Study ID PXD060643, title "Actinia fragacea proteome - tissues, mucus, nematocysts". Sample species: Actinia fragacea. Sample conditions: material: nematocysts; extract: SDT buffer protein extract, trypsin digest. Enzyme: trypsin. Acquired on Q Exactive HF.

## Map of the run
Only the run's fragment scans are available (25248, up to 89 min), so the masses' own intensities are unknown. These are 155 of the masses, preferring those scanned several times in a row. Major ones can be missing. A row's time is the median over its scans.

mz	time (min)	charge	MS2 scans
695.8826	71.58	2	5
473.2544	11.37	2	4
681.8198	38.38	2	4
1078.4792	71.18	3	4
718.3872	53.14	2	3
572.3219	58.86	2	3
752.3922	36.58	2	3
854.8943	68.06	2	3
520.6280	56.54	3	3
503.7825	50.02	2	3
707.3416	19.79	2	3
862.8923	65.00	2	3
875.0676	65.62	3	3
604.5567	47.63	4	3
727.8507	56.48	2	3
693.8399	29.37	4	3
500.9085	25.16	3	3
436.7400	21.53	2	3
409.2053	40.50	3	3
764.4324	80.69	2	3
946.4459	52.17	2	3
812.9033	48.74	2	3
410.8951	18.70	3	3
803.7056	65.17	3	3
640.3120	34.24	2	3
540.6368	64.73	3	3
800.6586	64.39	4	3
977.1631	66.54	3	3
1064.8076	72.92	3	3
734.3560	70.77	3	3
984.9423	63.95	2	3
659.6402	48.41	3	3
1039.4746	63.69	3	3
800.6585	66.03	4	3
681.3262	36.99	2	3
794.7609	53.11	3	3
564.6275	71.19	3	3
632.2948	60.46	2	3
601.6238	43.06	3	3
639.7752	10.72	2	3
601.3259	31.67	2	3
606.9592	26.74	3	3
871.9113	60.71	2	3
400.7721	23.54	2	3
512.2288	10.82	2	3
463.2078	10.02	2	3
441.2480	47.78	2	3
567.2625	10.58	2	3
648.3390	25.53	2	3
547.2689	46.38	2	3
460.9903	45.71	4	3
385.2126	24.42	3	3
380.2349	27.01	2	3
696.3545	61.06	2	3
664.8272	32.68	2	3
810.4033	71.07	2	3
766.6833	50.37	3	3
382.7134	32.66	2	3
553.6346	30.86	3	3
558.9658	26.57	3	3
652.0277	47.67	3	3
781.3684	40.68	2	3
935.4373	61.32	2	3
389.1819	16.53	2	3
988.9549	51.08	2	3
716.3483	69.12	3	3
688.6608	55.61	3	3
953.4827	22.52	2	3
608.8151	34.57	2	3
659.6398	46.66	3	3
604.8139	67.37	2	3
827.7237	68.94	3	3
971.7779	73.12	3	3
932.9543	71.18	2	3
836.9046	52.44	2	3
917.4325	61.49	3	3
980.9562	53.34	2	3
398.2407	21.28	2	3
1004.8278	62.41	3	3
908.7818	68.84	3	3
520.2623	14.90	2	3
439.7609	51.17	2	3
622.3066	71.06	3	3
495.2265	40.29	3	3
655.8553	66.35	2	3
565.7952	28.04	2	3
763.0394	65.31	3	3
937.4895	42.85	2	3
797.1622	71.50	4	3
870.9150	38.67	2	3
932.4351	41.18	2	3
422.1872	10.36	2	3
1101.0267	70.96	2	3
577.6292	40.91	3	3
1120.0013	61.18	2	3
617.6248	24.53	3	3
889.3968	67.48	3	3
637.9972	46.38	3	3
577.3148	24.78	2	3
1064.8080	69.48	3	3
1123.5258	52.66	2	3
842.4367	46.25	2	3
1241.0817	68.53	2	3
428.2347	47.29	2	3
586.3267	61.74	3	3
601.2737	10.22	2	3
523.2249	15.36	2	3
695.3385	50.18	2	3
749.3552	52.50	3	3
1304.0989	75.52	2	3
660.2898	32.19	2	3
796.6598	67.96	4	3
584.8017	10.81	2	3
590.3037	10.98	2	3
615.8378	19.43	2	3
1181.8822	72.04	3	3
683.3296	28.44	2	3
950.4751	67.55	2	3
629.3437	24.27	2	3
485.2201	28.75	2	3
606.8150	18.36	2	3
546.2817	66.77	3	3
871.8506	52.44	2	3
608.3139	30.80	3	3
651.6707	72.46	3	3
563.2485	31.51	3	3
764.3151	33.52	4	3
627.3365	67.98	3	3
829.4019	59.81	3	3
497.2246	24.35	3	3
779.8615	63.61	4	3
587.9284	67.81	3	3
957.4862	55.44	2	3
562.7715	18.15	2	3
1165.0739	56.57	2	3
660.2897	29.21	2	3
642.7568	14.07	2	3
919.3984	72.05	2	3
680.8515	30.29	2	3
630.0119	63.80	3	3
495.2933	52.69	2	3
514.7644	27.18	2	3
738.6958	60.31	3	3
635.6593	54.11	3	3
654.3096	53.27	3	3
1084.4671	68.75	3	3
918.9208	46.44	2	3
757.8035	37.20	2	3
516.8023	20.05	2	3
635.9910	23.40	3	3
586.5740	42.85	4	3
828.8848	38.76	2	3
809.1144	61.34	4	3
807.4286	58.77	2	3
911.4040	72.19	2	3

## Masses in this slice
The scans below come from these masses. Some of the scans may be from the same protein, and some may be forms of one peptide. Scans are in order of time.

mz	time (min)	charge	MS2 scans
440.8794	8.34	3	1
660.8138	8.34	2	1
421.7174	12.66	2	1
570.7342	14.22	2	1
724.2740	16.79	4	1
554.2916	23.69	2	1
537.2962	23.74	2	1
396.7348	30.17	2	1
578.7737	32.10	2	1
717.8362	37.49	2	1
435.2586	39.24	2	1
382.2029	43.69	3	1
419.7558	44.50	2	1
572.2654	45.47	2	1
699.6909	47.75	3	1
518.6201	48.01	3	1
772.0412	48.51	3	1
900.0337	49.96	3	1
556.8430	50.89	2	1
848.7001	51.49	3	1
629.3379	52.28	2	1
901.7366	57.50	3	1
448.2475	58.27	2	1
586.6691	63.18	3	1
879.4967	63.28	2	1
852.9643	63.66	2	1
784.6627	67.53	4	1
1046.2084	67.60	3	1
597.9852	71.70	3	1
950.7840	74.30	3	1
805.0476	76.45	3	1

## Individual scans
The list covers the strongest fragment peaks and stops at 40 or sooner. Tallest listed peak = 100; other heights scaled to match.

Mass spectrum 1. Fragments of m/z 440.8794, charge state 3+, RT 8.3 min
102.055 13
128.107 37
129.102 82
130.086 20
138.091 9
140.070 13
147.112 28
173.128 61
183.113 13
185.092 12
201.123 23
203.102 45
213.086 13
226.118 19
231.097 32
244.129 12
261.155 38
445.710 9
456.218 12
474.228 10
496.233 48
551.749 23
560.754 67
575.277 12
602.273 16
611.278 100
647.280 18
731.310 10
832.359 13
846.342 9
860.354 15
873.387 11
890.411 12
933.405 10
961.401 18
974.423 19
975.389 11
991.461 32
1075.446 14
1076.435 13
Peaks accounted for: 147.11 (y1), 261.16 (y2), 647.28 (y5), 890.41 (y7), 445.71 (y7++), 991.46 (y8), 496.23 (y8++), 560.75 (y9++), 611.28 (y10++), 201.12 (b2), 129.10 (y1-H2O), 130.09 (y1-NH3), 244.13 (y2-NH3), 873.39 (y7-NH3), 551.75 (y9-H2O++), 602.27 (y10-H2O++), 183.11 (b2-H2O), 173.13 (a2), 203.10 (internal TE-CO), 213.09 (internal TE-H2O), 231.10 (internal TE), 474.23 (internal ETSR), 102.06 (imm. E)
What it could be:
1) VTETSRPC[+57.0215]ENK (99%)
Source protein: Hornerin-like (LOC116306447, A0A6P8J2T0, Actinia tenebrosa)

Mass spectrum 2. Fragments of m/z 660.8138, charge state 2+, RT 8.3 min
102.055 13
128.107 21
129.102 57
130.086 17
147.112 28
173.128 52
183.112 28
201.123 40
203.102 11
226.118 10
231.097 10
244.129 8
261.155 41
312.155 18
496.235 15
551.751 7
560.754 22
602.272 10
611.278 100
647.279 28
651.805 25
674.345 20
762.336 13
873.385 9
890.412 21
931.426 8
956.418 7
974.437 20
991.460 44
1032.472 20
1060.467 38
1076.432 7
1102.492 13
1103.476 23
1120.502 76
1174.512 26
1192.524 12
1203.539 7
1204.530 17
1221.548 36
Same neutral mass as scan 1, in a different charge state and at about the same time. Shared peaks include that scan's y1, y2, y5, y7, y8, y8++, y9++ and y10++.
Peaks accounted for: 147.11 (y1), 261.16 (y2), 647.28 (y5), 890.41 (y7), 991.46 (y8), 496.24 (y8++), 1120.50 (y9), 560.75 (y9++), 1221.55 (y10), 611.28 (y10++), 201.12 (b2), 674.35 (b6), 931.43 (b8), 1060.47 (b9), 1174.51 (b10), 129.10 (y1-H2O), 130.09 (y1-NH3), 244.13 (y2-NH3), 873.39 (y7-NH3), 974.44 (y8-NH3), 1102.49 (y9-H2O), 1103.48 (y9-NH3), 551.75 (y9-H2O++), 1203.54 (y10-H2O), 1204.53 (y10-NH3), 602.27 (y10-H2O++), 183.11 (b2-H2O), 312.16 (b3-H2O), 173.13 (a2), 1032.47 (a9), 651.81 (p-H2O++), 203.10 (internal TE-CO), 231.10 (internal TE), 102.06 (imm. E)
What it could be:
1) VTETSRPC[+57.0215]ENK (99%)
Source protein: Hornerin-like (LOC116306447, A0A6P8J2T0, Actinia tenebrosa)

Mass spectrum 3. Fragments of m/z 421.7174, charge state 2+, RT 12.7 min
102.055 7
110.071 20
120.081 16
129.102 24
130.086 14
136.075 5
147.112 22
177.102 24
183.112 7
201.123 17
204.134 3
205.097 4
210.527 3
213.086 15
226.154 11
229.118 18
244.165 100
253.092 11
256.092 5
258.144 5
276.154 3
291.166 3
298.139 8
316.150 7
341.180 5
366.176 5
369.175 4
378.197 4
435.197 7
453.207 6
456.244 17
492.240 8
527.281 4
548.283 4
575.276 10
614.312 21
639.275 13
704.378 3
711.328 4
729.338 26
Peaks accounted for: 147.11 (y1), 244.17 (y2), 456.24 (y4), 527.28 (y5), 614.31 (y6), 729.34 (y7), 229.12 (b2), 316.15 (b3), 129.10 (y1-H2O), 130.09 (y1-NH3), 226.15 (y2-H2O), 341.18 (y3-H2O), 711.33 (y7-H2O), 298.14 (b3-H2O), 369.18 (b4-H2O), 201.12 (a2), 213.09 (internal PD)
What it could be:
1) IDSAPDPK (99%)
Source protein: Dehydrogenase/reductase SDR family member 6 (LOC116290964, A0A6P8HG57, Actinia tenebrosa)
Likely co-fragmented peptide: GFM[+15.9949]NSSGK/2 at m/z 422.19, with 204.13 (y2), 205.10 (b2), 291.17 (y3), 378.20 (y4), 492.24 (y5), 639.28 (y6)

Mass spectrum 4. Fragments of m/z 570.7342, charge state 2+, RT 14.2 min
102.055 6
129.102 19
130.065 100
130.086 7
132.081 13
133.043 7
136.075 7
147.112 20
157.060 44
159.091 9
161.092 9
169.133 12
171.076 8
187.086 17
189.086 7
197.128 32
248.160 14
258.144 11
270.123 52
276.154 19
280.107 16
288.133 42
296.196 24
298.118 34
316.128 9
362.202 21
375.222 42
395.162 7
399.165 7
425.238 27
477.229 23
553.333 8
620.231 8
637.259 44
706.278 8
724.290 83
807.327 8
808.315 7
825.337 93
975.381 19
Peaks accounted for: 147.11 (y1), 248.16 (y2), 362.20 (y3), 477.23 (y4), 637.26 (y5), 724.29 (y6), 825.34 (y7), 316.13 (b2), 129.10 (y1-H2O), 130.09 (y1-NH3), 620.23 (y5-NH3), 706.28 (y6-H2O), 807.33 (y7-H2O), 808.32 (y7-NH3), 298.12 (b2-H2O), 399.17 (b3-H2O), 102.06 (a1), 288.13 (a2), 161.09 (internal TS-CO), 171.08 (internal TS-H2O), 189.09 (internal TS), 133.04 (imm. C(cam)), 159.09 (imm. W)
What it could be:
1) EWTSC[+57.0215]DNTK (99%)
Source protein: Hornerin-like (LOC116306447, A0A6P8J2T0, Actinia tenebrosa)

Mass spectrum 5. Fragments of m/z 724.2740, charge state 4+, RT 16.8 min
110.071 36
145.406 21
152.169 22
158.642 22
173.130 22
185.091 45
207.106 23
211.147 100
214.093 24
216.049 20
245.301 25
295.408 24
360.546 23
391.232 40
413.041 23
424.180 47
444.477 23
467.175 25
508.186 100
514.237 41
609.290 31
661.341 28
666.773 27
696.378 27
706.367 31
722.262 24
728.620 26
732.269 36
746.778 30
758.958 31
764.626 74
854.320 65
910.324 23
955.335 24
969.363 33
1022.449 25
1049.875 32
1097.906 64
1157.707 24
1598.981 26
Peaks accounted for: 854.32 (y14++), 969.36 (y16++), 1097.91 (y18++), 732.27 (y18+++), 764.63 (y19+++), 910.32 (y15-NH3++), 110.07 (imm. H)
What it could be:
1) EGDSVDPPC[+57.0215]TESEC[+57.0215]NEDSHC[+57.0215]DGNRK (60%)
2) other (40%)
Source protein: Uncharacterized protein LOC116304369 (LOC116304369, A0A6P8IUY0, Actinia tenebrosa), if the peptide is right

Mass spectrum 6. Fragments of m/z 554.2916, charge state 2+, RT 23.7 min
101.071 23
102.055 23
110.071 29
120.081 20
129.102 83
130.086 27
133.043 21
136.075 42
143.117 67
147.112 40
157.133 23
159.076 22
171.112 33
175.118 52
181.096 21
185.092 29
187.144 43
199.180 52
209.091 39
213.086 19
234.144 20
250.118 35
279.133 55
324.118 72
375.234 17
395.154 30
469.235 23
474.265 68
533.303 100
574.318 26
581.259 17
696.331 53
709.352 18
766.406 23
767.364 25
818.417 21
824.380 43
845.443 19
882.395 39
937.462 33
Peaks accounted for: 147.11 (y1), 234.14 (y2), 581.26 (y5), 709.35 (y6), 824.38 (y7), 937.46 (y8), 469.24 (y8++), 171.11 (b2), 129.10 (y1-H2O), 130.09 (y1-NH3), 143.12 (a2)
What it could be:
1) GLLDKDTMSK (99%)
Source protein: Copine-3 (LOC116306839, A0A6P8J480, Actinia tenebrosa)

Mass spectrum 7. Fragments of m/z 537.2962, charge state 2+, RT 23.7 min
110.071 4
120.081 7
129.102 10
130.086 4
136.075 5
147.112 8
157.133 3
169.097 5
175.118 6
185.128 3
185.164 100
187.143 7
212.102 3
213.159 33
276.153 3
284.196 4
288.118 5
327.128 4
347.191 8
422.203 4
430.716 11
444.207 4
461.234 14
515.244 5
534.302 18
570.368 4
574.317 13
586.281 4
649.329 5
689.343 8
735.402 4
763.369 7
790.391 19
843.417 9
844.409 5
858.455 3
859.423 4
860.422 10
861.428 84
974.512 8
Peaks accounted for: 147.11 (y1), 276.15 (y2), 347.19 (y3), 461.23 (y4), 574.32 (y5), 689.34 (y6), 790.39 (y7), 861.43 (y8), 974.51 (y9), 213.16 (b2), 284.20 (b3), 129.10 (y1-H2O), 130.09 (y1-NH3), 444.21 (y4-NH3), 843.42 (y8-H2O), 844.41 (y8-NH3), 185.16 (a2), 157.13 (internal IA-CO), 185.13 (internal IA), 288.12 (internal ATD)
What it could be:
1) VIATDINAEK (99%)
Source protein: Dehydrogenase/reductase SDR family member 6 (LOC116290964, A0A6P8HG57, Actinia tenebrosa)

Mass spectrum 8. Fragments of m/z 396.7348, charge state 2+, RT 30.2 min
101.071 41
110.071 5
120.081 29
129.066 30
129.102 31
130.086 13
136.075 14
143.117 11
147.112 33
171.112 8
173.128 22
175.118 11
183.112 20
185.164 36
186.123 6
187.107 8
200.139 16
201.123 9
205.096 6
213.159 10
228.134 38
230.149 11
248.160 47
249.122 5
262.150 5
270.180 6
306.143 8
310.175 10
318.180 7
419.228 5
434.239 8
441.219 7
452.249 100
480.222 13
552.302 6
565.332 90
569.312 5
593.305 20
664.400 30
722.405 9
Peaks accounted for: 147.11 (y1), 248.16 (y2), 452.25 (y4), 565.33 (y5), 664.40 (y6), 129.07 (b2), 228.13 (b3), 129.10 (y1-H2O), 130.09 (y1-NH3), 230.15 (y2-H2O), 434.24 (y4-H2O), 101.07 (a2), 200.14 (a3), 143.12 (internal AV-CO), 171.11 (internal AV), 185.16 (internal VI-CO), 205.10 (internal GF), 213.16 (internal VI), 249.12 (internal FT), 270.18 (internal VIG), 306.14 (internal GFT), 318.18 (internal IGF), 419.23 (internal IGFT), 120.08 (imm. F)
What it could be:
1) GAVIGFTK (90%)
Source protein: Dehydrogenase/reductase SDR family member 6 (LOC116290964, A0A6P8HG57, Actinia tenebrosa)

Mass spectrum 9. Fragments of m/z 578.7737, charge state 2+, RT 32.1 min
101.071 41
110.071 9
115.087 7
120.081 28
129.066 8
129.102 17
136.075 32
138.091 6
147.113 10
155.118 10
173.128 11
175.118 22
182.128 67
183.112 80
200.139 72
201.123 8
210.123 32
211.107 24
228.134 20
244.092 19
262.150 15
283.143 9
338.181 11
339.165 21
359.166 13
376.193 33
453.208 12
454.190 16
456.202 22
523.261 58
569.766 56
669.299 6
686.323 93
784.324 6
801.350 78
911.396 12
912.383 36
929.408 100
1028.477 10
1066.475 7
Peaks accounted for: 175.12 (y1), 262.15 (y2), 376.19 (y3), 523.26 (y4), 686.32 (y5), 801.35 (y6), 929.41 (y7), 1028.48 (y8), 228.13 (b2), 359.17 (y3-NH3), 669.30 (y5-NH3), 784.32 (y6-NH3), 911.40 (y7-H2O), 912.38 (y7-NH3), 456.20 (y7-H2O++), 210.12 (b2-H2O), 211.11 (b2-NH3), 338.18 (b3-H2O), 339.17 (b3-NH3), 453.21 (b4-H2O), 454.19 (b4-NH3), 101.07 (a1), 200.14 (a2), 569.77 (p-H2O++), 244.09 (internal QD), 120.08 (imm. F), 136.08 (imm. Y)
What it could be:
1) QVQDYFNSR (99%)
Source protein: Copine-3 (LOC116306839, A0A6P8J480, Actinia tenebrosa)

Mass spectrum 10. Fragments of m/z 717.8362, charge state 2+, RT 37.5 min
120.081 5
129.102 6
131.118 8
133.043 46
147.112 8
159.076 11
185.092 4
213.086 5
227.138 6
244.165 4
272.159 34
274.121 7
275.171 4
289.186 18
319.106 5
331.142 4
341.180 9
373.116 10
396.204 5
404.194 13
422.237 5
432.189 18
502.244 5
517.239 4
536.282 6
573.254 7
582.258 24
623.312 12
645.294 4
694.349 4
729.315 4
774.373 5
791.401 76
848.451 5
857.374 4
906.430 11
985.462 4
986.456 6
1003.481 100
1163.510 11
Peaks accounted for: 147.11 (y1), 275.17 (y2), 422.24 (y3), 536.28 (y4), 623.31 (y5), 694.35 (y6), 791.40 (y7), 396.20 (y7++), 906.43 (y8), 1003.48 (y9), 502.24 (y9++), 1163.51 (y10), 582.26 (y10++), 159.08 (b2), 272.16 (b3), 432.19 (b4), 129.10 (y1-H2O), 774.37 (y7-NH3), 985.46 (y9-H2O), 986.46 (y9-NH3), 573.25 (y10-H2O++), 244.17 (a3), 404.19 (a4), 185.09 (internal PD-CO), 213.09 (internal PD), 274.12 (internal LC[+57.0215]), 331.14 (internal GLC[+57.0215]), 373.12 (internal C[+57.0215]PD), 517.24 (internal PASNF), 645.29 (internal PASNFQ), 120.08 (imm. F), 133.04 (imm. C(cam))
What it could be:
1) TGLC[+57.0215]PDPASNFQK (99%)
Source protein: Uncharacterized protein LOC116304369 (LOC116304369, A0A6P8IUY0, Actinia tenebrosa)

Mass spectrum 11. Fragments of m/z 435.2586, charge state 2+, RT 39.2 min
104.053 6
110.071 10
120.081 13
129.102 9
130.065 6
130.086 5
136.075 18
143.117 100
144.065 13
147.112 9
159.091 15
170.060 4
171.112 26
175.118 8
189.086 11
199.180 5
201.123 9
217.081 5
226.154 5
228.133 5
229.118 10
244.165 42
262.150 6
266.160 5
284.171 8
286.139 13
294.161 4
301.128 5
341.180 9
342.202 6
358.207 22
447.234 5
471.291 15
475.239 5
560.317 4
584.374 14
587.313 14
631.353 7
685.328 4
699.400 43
Peaks accounted for: 147.11 (y1), 244.17 (y2), 358.21 (y3), 471.29 (y4), 584.37 (y5), 699.40 (y6), 171.11 (b2), 286.14 (b3), 129.10 (y1-H2O), 130.09 (y1-NH3), 226.15 (y2-H2O), 341.18 (y3-NH3), 143.12 (a2), 201.12 (internal LD-CO), 228.13 (internal IN), 229.12 (internal LD), 342.20 (internal LDL)
What it could be:
1) GLDLINPK (99%)
Source protein: Copine-3 (LOC116306839, A0A6P8J480, Actinia tenebrosa)

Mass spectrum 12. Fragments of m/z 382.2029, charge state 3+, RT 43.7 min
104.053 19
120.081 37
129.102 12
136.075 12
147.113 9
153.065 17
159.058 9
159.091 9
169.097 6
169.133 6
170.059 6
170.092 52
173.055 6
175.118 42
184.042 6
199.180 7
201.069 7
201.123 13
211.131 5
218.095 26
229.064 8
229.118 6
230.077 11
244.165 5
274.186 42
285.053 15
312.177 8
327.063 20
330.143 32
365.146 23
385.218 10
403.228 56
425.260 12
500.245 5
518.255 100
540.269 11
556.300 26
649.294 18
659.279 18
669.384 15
Peaks accounted for: 175.12 (y1), 312.18 (y2), 425.26 (y3), 556.30 (y4), 669.38 (y5), 230.08 (internal DGG), 104.05 (imm. M), 120.08 (imm. F)
What it could be:
1) VDGGFLMIHR (99%)
Source protein: Copine-3 (LOC116306839, A0A6P8J480, Actinia tenebrosa)

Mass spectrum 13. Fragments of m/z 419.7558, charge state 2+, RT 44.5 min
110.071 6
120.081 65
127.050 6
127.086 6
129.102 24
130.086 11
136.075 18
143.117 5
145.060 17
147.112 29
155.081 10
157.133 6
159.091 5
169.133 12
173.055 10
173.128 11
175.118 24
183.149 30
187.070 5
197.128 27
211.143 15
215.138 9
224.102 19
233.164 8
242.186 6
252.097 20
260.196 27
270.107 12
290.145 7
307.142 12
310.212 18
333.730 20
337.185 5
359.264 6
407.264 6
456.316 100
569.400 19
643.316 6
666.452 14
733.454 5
Peaks accounted for: none
What it could be: none found

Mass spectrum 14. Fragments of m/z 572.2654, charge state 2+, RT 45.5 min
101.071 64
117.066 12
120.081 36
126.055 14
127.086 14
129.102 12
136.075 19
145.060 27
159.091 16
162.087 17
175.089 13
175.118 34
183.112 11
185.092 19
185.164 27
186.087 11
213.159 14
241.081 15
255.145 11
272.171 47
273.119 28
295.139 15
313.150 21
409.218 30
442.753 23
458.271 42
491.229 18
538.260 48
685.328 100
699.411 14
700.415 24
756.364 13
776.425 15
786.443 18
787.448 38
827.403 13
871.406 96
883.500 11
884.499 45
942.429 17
Peaks accounted for: 175.12 (y1), 409.22 (y3), 538.26 (y4), 685.33 (y5), 871.41 (y6), 145.06 (b2), 273.12 (b3), 491.23 (y7-H2O++), 117.07 (a2), 186.09 (internal GQ), 101.07 (imm. Q), 120.08 (imm. F), 136.08 (imm. Y), 159.09 (imm. W)
What it could be:
1) SGQWFEYAR (99%)
Source protein: Copine-3 (LOC116306839, A0A6P8J480, Actinia tenebrosa)

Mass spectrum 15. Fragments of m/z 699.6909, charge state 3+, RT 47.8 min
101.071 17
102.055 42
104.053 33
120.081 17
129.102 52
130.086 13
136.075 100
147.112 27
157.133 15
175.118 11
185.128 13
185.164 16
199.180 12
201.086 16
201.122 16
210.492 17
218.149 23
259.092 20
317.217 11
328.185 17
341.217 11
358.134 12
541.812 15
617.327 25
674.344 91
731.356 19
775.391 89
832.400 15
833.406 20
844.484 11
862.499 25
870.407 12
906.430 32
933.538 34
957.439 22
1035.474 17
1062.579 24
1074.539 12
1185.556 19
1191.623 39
Peaks accounted for: 147.11 (y1), 218.15 (y2), 317.22 (y3), 617.33 (y6), 674.34 (y7), 775.39 (y8), 906.43 (y9), 1035.47 (y10), 862.50 (b8), 933.54 (b9), 1062.58 (b10), 1191.62 (b11), 129.10 (y1-H2O), 130.09 (y1-NH3), 201.12 (y2-NH3), 341.22 (b7-H2O++), 844.48 (b8-H2O), 201.09 (internal AE), 259.09 (internal EE), 358.13 (internal GGNE), 102.06 (imm. E), 104.05 (imm. M), 136.08 (imm. Y)
What it could be:
1) KVGTITVYAEEMTGGNEVAK (99%)
Source protein: Copine-3 (LOC116306839, A0A6P8J480, Actinia tenebrosa)

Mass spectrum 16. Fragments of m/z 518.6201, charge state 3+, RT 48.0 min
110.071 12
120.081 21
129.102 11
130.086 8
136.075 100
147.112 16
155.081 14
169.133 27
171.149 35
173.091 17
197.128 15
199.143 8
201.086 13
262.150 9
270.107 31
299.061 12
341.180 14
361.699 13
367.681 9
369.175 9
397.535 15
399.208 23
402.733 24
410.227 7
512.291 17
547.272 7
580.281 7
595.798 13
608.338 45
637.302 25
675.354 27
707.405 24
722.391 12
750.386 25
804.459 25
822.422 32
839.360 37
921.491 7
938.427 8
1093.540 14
Peaks accounted for: 147.11 (y1), 608.34 (y5), 707.41 (y6), 804.46 (y7), 402.73 (y7++), 580.28 (b6), 637.30 (b7), 750.39 (b8), 129.10 (y1-H2O), 130.09 (y1-NH3), 595.80 (b12-NH3++), 722.39 (a8), 110.07 (imm. H), 120.08 (imm. F)
What it could be:
1) GGNTHLGLPVFNTVK (90%)
Source protein: Succinate--CoA ligase [ADP/GDP-forming] subunit alpha, mitochondrial (LOC116307395, A0A6P8J9G9, Actinia tenebrosa)

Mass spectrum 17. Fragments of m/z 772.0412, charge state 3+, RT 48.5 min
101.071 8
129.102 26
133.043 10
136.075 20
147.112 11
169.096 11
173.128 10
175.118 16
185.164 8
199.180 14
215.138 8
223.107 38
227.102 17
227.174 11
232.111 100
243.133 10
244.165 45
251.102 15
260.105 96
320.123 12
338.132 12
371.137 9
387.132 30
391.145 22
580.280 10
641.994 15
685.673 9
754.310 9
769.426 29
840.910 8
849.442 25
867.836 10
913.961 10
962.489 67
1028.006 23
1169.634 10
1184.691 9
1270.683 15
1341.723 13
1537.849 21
Peaks accounted for: 147.11 (y1), 244.17 (y2), 1169.63 (y10), 1270.68 (y11), 1341.72 (y12), 1537.85 (y14), 769.43 (y14++), 849.44 (y15++), 913.96 (y16++), 962.49 (y17++), 641.99 (y17+++), 1028.01 (y18++), 685.67 (y18+++), 260.11 (b2), 391.15 (b3), 129.10 (y1-H2O), 133.04 (a1), 232.11 (a2), 227.10 (internal PE), 387.13 (internal PEC[+57.0215])
What it could be:
1) C[+57.0215]VMPEC[+57.0215]PVATAINRPTC[+57.0215]IPK (99%)
Source protein: Uncharacterized protein LOC116304369 (LOC116304369, A0A6P8IUY0, Actinia tenebrosa)

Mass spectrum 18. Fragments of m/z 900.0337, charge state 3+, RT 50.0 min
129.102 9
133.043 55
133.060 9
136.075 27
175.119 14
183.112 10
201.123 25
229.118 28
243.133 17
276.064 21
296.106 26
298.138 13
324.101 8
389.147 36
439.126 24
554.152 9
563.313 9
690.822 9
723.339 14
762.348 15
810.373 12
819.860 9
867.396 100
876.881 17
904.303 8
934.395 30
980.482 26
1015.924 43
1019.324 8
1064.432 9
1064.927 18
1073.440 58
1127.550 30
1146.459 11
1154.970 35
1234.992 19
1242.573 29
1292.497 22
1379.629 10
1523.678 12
Peaks accounted for: 175.12 (y1), 563.31 (y5), 723.34 (y6), 810.37 (y7), 867.40 (y8), 980.48 (y9), 1127.55 (y10), 1242.57 (y11), 1379.63 (y12), 1523.68 (y14), 762.35 (y14++), 819.86 (y15++), 876.88 (y16++), 934.40 (y17++), 1015.92 (y18++), 1073.44 (y19++), 1154.97 (y20++), 1234.99 (y21++), 1292.50 (y22++), 229.12 (b2), 389.15 (b3), 1064.43 (y19-H2O++), 1064.93 (y19-NH3++), 1146.46 (y20-NH3++), 201.12 (a2), 276.06 (internal DC[+57.0215]), 296.11 (internal C[+57.0215]Y-CO), 324.10 (internal C[+57.0215]Y), 439.13 (internal DC[+57.0215]Y), 554.15 (internal DC[+57.0215]YD), 133.04 (imm. C(cam)), 136.08 (imm. Y)
What it could be:
1) IDC[+57.0215]YDYDNDGSHDFIGSC[+57.0215]STSLR picked at isotope +1 (99%)
Source protein: Copine-3 (LOC116306839, A0A6P8J480, Actinia tenebrosa)

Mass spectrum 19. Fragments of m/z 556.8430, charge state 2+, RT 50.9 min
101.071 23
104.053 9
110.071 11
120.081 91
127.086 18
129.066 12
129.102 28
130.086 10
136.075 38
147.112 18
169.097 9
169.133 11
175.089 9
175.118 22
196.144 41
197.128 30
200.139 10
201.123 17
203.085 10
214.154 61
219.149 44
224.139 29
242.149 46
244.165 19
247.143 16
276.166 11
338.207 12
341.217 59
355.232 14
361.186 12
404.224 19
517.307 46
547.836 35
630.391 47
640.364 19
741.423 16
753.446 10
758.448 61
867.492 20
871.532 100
Peaks accounted for: 175.12 (y1), 276.17 (y2), 404.22 (y3), 517.31 (y4), 630.39 (y5), 758.45 (y6), 871.53 (y7), 242.15 (b2), 355.23 (b3), 741.42 (y6-NH3), 224.14 (b2-H2O), 338.21 (b3-NH3), 101.07 (a1), 214.15 (a2), 547.84 (p-H2O++)
What it could be:
1) QIIQLLQTR (99%)
Source protein: Copine-3 (LOC116306839, A0A6P8J480, Actinia tenebrosa)

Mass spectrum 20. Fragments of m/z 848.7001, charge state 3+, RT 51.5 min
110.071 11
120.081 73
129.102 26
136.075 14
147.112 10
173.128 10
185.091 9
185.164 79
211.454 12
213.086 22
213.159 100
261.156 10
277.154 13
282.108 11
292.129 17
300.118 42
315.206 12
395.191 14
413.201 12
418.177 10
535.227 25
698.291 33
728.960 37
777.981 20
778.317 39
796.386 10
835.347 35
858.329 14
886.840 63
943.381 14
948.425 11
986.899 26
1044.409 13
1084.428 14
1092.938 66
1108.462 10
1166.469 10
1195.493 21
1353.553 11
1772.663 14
Peaks accounted for: none
What it could be: no reliable match

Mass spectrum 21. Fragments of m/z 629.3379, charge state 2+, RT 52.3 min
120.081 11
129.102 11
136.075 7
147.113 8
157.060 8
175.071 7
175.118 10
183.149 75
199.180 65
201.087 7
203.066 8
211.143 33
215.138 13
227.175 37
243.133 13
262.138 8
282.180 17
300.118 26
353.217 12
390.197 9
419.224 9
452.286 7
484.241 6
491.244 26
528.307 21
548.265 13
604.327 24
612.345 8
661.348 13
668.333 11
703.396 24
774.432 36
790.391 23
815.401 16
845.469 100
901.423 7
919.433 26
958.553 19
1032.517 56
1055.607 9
Peaks accounted for: 147.11 (y1), 262.14 (y2), 390.20 (y3), 491.24 (y4), 604.33 (y5), 703.40 (y6), 774.43 (y7), 845.47 (y8), 958.55 (y9), 1055.61 (y10), 528.31 (y10++), 203.07 (b2), 300.12 (b3), 484.24 (b5), 129.10 (y1-H2O), 175.07 (a2), 282.18 (internal PIA), 353.22 (internal PIAA), 452.29 (internal PIAAV)
What it could be:
1) SDPIAAVLTQDK (99%)
Source protein: Copine-3 (LOC116306839, A0A6P8J480, Actinia tenebrosa)

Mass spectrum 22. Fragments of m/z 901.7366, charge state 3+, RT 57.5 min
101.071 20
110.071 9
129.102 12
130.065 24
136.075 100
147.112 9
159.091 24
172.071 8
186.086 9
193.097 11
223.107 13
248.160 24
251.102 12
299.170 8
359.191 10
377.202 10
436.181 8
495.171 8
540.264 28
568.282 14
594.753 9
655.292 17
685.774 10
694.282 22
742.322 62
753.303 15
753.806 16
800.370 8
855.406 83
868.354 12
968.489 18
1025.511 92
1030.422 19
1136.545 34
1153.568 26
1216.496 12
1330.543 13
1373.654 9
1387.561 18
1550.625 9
Peaks accounted for: none
What it could be: unassigned

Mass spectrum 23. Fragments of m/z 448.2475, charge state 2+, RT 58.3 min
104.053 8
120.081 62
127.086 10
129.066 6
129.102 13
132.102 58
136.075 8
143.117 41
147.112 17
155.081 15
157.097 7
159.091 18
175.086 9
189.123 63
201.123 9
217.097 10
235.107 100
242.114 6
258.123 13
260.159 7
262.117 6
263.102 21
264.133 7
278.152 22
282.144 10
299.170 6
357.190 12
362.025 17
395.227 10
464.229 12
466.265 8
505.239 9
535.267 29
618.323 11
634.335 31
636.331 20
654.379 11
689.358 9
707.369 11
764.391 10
Peaks accounted for: 132.10 (y1), 189.12 (y2), 260.16 (y3), 654.38 (y7), 155.08 (b2), 242.11 (b3), 636.33 (b7), 707.37 (b8), 764.39 (b9), 505.24 (b6-H2O), 618.32 (b7-H2O), 689.36 (b8-H2O), 127.09 (a2), 264.13 (internal PSP-H2O), 282.14 (internal PSP), 395.23 (internal PPSL), 466.27 (internal PPSLA)
What it could be:
1) GPSPPSLAGL (99%)
Source protein: Copine-3 (LOC116306839, A0A6P8J480, Actinia tenebrosa)

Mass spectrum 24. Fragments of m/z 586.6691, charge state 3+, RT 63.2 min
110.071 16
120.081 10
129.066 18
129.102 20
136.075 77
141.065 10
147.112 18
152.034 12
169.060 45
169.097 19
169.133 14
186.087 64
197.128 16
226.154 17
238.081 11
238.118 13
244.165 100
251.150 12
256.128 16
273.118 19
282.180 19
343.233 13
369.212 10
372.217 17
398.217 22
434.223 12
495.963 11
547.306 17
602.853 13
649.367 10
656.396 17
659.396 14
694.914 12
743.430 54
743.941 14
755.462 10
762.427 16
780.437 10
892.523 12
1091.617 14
Peaks accounted for: 147.11 (y1), 244.17 (y2), 343.23 (y3), 656.40 (y6), 755.46 (y7), 892.52 (y8), 1091.62 (y10), 602.85 (y11++), 659.40 (y12++), 694.91 (y13++), 495.96 (y14+++), 186.09 (b2), 273.12 (b3), 129.10 (y1-H2O), 226.15 (y2-H2O), 169.06 (b2-NH3), 649.37 (b7-H2O), 169.10 (internal PA), 169.13 (internal VP-CO), 197.13 (internal VP), 238.12 (internal SPA-H2O), 256.13 (internal SPA), 282.18 (internal PAL), 369.21 (internal SPAL), 110.07 (imm. H)
What it could be:
1) GQSPALLAQHVLAEVPK (99%)
Source protein: Copine-3 (LOC116306839, A0A6P8J480, Actinia tenebrosa)

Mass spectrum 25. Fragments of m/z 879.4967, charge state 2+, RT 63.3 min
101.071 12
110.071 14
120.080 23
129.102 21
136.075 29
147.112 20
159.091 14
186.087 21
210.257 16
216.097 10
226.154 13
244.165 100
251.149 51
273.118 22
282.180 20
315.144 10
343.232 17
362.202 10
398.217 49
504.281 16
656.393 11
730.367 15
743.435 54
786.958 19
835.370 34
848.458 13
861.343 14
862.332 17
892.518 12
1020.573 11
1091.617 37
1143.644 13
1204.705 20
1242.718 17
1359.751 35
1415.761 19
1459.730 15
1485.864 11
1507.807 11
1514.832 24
The same neutral mass as scan 24, at another charge and at about the same time. Shared peaks include scan 24's b2, b3, y1, y2, y3, y6, y8 and y10.
Peaks accounted for: 147.11 (y1), 244.17 (y2), 343.23 (y3), 656.39 (y6), 892.52 (y8), 1020.57 (y9), 1091.62 (y10), 1204.71 (y11), 1485.86 (y14), 743.44 (y14++), 786.96 (y15++), 186.09 (b2), 273.12 (b3), 1415.76 (b14), 1514.83 (b15), 129.10 (y1-H2O), 226.15 (y2-H2O), 848.46 (b9-H2O), 216.10 (internal QS), 282.18 (internal PAL), 101.07 (imm. Q), 110.07 (imm. H)
What it could be:
1) GQSPALLAQHVLAEVPK (99%)
Source protein: Copine-3 (LOC116306839, A0A6P8J480, Actinia tenebrosa)

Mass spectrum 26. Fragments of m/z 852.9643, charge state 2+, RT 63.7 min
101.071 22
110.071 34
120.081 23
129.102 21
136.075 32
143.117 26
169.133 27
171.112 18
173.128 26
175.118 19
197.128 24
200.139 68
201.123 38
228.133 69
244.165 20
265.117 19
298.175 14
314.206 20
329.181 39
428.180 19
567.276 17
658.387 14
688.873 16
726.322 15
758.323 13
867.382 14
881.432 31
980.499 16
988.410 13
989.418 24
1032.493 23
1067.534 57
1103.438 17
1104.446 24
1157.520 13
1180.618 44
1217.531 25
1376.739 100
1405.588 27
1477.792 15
Peaks accounted for: 567.28 (y5), 881.43 (y8), 980.50 (y9), 1067.53 (y10), 1180.62 (y11), 1376.74 (y13), 688.87 (y13++), 1477.79 (y14), 228.13 (b2), 329.18 (b3), 129.10 (y1-H2O), 200.14 (a2), 169.13 (internal PV-CO), 173.13 (internal LS-CO), 197.13 (internal PV), 201.12 (internal LS), 298.18 (internal TPV), 120.08 (imm. F)
What it could be:
1) NITPVLSVNTVEGSFK (90%)
Source protein: Monoglyceride lipase-like (LOC116303292, A0A6P8IQG9, Actinia tenebrosa)

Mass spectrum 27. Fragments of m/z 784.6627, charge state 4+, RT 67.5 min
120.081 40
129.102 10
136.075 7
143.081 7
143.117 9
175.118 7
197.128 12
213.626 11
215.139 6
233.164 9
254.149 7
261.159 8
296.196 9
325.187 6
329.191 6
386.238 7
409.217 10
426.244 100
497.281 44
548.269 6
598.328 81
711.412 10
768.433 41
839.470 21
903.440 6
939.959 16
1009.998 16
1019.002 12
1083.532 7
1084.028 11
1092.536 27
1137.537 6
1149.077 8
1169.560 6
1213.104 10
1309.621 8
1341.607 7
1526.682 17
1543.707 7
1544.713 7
Peaks accounted for: 175.12 (y1), 329.19 (y3), 426.24 (y4), 213.63 (y4++), 497.28 (y5), 598.33 (y6), 711.41 (y7), 768.43 (y8), 839.47 (y9), 143.08 (b2), 548.27 (b5), 1169.56 (b10), 1341.61 (b12), 1526.68 (b14), 1019.00 (b19++), 1092.54 (b20++), 1149.08 (b21++), 1213.10 (b23++), 409.22 (y4-NH3), 1010.00 (b19-H2O++), 1083.53 (b20-H2O++), 1084.03 (b20-NH3++), 197.13 (internal PV), 215.14 (internal IT), 233.16 (internal FI-CO), 261.16 (internal FI), 296.20 (internal PVV), 120.08 (imm. F), 136.08 (imm. Y)
What it could be:
1) AAEYLLEHNQGDNAKPVVSFIAGITAPPGR (99%)
Source protein: Succinate--CoA ligase [ADP/GDP-forming] subunit alpha, mitochondrial (LOC116307395, A0A6P8J9G9, Actinia tenebrosa)

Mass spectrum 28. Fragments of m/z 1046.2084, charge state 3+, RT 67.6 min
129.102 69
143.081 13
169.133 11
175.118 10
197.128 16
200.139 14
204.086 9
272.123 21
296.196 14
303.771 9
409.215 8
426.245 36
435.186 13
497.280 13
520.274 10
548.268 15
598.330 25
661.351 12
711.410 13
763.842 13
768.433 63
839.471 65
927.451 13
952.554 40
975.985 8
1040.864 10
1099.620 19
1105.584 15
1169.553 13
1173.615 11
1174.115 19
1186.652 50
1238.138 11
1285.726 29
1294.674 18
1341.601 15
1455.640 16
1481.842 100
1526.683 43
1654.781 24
Peaks accounted for: 175.12 (y1), 426.25 (y4), 497.28 (y5), 598.33 (y6), 711.41 (y7), 768.43 (y8), 839.47 (y9), 952.55 (y10), 1099.62 (y11), 1186.65 (y12), 1285.73 (y13), 1481.84 (y15), 1173.62 (y23++), 1238.14 (y24++), 1294.67 (y25++), 143.08 (b2), 272.12 (b3), 435.19 (b4), 548.27 (b5), 661.35 (b6), 927.45 (b8), 1169.55 (b10), 1341.60 (b12), 1455.64 (b13), 1526.68 (b14), 763.84 (b14++), 1654.78 (b15), 409.22 (y4-NH3), 520.27 (a5), 169.13 (internal PV-CO), 197.13 (internal PV), 200.14 (internal AK), 296.20 (internal PVV), 1174.12 (y23++ M+1)
What it could be:
1) AAEYLLEHNQGDNAKPVVSFIAGITAPPGR picked at isotope +1 (99%)
Source protein: Succinate--CoA ligase [ADP/GDP-forming] subunit alpha, mitochondrial (LOC116307395, A0A6P8J9G9, Actinia tenebrosa)

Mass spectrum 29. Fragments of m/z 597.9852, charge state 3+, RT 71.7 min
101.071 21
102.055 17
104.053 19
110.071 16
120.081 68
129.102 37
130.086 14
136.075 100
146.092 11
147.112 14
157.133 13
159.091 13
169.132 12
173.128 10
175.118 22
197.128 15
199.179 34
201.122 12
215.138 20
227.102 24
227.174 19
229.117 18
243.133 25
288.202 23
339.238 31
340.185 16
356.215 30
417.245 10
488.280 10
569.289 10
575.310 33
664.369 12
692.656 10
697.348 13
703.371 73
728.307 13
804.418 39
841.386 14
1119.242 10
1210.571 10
Peaks accounted for: 175.12 (y1), 288.20 (y2), 417.25 (y3), 488.28 (y4), 575.31 (y5), 703.37 (y7), 804.42 (y8), 1210.57 (y11), 227.17 (b2), 356.22 (b3), 199.18 (a2), 215.14 (internal LE-CO), 243.13 (internal LE), 102.06 (imm. E), 136.08 (imm. Y)
What it could be:
1) ILELLENYTGASAEIR (99%)
Source protein: Protein FAM49B-like (LOC116296881, A0A6P8I001, Actinia tenebrosa)

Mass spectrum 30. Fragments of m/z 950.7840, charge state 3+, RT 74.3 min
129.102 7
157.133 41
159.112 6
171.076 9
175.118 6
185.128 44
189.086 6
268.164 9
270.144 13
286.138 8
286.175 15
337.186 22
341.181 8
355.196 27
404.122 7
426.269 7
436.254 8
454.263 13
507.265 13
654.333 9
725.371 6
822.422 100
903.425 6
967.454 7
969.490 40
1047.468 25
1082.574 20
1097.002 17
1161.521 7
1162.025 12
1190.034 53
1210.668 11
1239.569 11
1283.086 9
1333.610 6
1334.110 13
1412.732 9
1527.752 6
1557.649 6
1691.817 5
Peaks accounted for: 175.12 (y1), 507.27 (y5), 654.33 (y6), 725.37 (y7), 822.42 (y8), 969.49 (y9), 1082.57 (y10), 1210.67 (y11), 1412.73 (y13), 1527.75 (y14), 903.43 (y16++), 967.45 (y17++), 1047.47 (y18++), 1097.00 (y19++), 1161.52 (y20++), 1190.03 (y21++), 1239.57 (y22++), 1283.09 (y23++), 1333.61 (y24++), 185.13 (b2), 286.18 (b3), 268.16 (b3-H2O), 355.20 (b4-H2O), 454.26 (b5-H2O), 157.13 (a2), 171.08 (internal TS-H2O), 189.09 (internal TS), 286.14 (internal VGE), 404.12 (internal C[+57.0215]QD), 1162.03 (y20++ M+1), 1334.11 (y24++ M+1)
What it could be:
1) ALTSVGEVC[+57.0215]QDYDSDKLFPAFGFGAR (99%)
Source protein: Copine-3 (LOC116306839, A0A6P8J480, Actinia tenebrosa)

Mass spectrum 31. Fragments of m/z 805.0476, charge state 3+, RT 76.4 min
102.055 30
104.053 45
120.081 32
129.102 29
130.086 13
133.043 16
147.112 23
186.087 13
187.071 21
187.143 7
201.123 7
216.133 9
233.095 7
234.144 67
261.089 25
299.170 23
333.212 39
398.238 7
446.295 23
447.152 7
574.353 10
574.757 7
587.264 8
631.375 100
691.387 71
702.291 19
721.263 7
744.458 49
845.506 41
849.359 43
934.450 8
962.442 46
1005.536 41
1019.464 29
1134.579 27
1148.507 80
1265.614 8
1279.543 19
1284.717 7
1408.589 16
Peaks accounted for: 147.11 (y1), 234.14 (y2), 333.21 (y3), 446.30 (y4), 574.35 (y5), 631.38 (y6), 744.46 (y7), 845.51 (y8), 1005.54 (y9), 1134.58 (y10), 1265.61 (y11), 587.26 (b5), 702.29 (b6), 849.36 (b7), 962.44 (b8), 1019.46 (b9), 1148.51 (b10), 574.76 (b10++), 1279.54 (b11), 1408.59 (b12), 129.10 (y1-H2O), 130.09 (y1-NH3), 216.13 (y2-H2O), 934.45 (a8), 186.09 (internal GQ), 187.07 (internal GE), 233.10 (internal EM-CO), 261.09 (internal EM), 299.17 (internal LGQ), 398.24 (internal GQIV), 447.15 (internal GEME), 102.06 (imm. E), 104.05 (imm. M), 120.08 (imm. F), 133.04 (imm. C(cam))
What it could be:
1) KLDDDDFLGEMEC[+57.0215]TLGQIVSK (99%)
Source protein: Copine-3 (LOC116306839, A0A6P8J480, Actinia tenebrosa)

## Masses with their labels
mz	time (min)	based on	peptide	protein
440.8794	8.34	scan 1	VTETSRPC[+57.0215]ENK	Hornerin-like (A0A6P8J2T0)
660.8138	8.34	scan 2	VTETSRPC[+57.0215]ENK	Hornerin-like (A0A6P8J2T0)
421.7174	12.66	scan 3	IDSAPDPK	Dehydrogenase/reductase SDR family member 6 (A0A6P8HG57)
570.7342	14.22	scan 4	EWTSC[+57.0215]DNTK	Hornerin-like (A0A6P8J2T0)
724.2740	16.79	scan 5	EGDSVDPPC[+57.0215]TESEC[+57.0215]NEDSHC[+57.0215]DGNRK (uncertain)	Uncharacterized protein LOC116304369 (A0A6P8IUY0), if the peptide is right
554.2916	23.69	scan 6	GLLDKDTMSK	Copine-3 (A0A6P8J480)
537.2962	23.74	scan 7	VIATDINAEK	Dehydrogenase/reductase SDR family member 6 (A0A6P8HG57)
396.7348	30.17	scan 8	GAVIGFTK	Dehydrogenase/reductase SDR family member 6 (A0A6P8HG57)
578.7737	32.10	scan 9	QVQDYFNSR	Copine-3 (A0A6P8J480)
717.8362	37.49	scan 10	TGLC[+57.0215]PDPASNFQK	Uncharacterized protein LOC116304369 (A0A6P8IUY0)
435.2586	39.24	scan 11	GLDLINPK	Copine-3 (A0A6P8J480)
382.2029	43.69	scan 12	VDGGFLMIHR	Copine-3 (A0A6P8J480)
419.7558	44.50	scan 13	not assigned	-
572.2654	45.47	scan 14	SGQWFEYAR	Copine-3 (A0A6P8J480)
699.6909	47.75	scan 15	KVGTITVYAEEMTGGNEVAK	Copine-3 (A0A6P8J480)
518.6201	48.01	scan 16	GGNTHLGLPVFNTVK	Succinate--CoA ligase [ADP/GDP-forming] subunit alpha, mitochondrial (A0A6P8J9G9)
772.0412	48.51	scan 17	C[+57.0215]VMPEC[+57.0215]PVATAINRPTC[+57.0215]IPK	Uncharacterized protein LOC116304369 (A0A6P8IUY0)
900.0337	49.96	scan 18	IDC[+57.0215]YDYDNDGSHDFIGSC[+57.0215]STSLR picked at isotope +1	Copine-3 (A0A6P8J480)
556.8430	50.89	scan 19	QIIQLLQTR	Copine-3 (A0A6P8J480)
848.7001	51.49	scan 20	not assigned	-
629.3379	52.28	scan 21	SDPIAAVLTQDK	Copine-3 (A0A6P8J480)
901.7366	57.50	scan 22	not assigned	-
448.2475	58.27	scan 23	GPSPPSLAGL	Copine-3 (A0A6P8J480)
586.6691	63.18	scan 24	GQSPALLAQHVLAEVPK	Copine-3 (A0A6P8J480)
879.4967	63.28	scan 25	GQSPALLAQHVLAEVPK	Copine-3 (A0A6P8J480)
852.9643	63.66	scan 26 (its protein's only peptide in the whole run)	NITPVLSVNTVEGSFK	Monoglyceride lipase-like (A0A6P8IQG9) (rests on one peptide)
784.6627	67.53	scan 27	AAEYLLEHNQGDNAKPVVSFIAGITAPPGR	Succinate--CoA ligase [ADP/GDP-forming] subunit alpha, mitochondrial (A0A6P8J9G9)
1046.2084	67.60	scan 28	AAEYLLEHNQGDNAKPVVSFIAGITAPPGR picked at isotope +1	Succinate--CoA ligase [ADP/GDP-forming] subunit alpha, mitochondrial (A0A6P8J9G9)
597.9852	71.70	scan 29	ILELLENYTGASAEIR	Protein FAM49B-like (A0A6P8I001)
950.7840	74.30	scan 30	ALTSVGEVC[+57.0215]QDYDSDKLFPAFGFGAR	Copine-3 (A0A6P8J480)
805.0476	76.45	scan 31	KLDDDDFLGEMEC[+57.0215]TLGQIVSK	Copine-3 (A0A6P8J480)

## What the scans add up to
- Scans 1, 2 and 4: 2 peptides of Hornerin-like (LOC116306447, A0A6P8J2T0, Actinia tenebrosa). These scans cover residues 142-150 and 175-185 of its 464 residues.
- Scans 3, 7 and 8: 3 peptides of Dehydrogenase/reductase SDR family member 6 (LOC116290964, A0A6P8HG57, Actinia tenebrosa). These scans cover residues 39-48, 159-166 and 196-203 of its 254 residues.
- Scans 6, 9, 11, 12, 14, 15, 18, 19, 21, 23, 24, 25, 30 and 31: 13 peptides of Copine-3 (LOC116306839, A0A6P8J480, Actinia tenebrosa). These scans cover residues 16-46, 87-107, 120-139, 167-176, 209-240, 242-249, 321-346, 492-517 and 526-535 of its 535 residues.
- Scans 10 and 17: 2 peptides of Uncharacterized protein LOC116304369 (LOC116304369, A0A6P8IUY0, Actinia tenebrosa). These scans cover residues 33-45 and 123-142 of its 315 residues. Scan 5 may belong here too.
- Scans 16, 27 and 28: 2 peptides of Succinate--CoA ligase [ADP/GDP-forming] subunit alpha, mitochondrial (LOC116307395, A0A6P8J9G9, Actinia tenebrosa). These scans cover residues 75-89 and 250-279 of its 332 residues.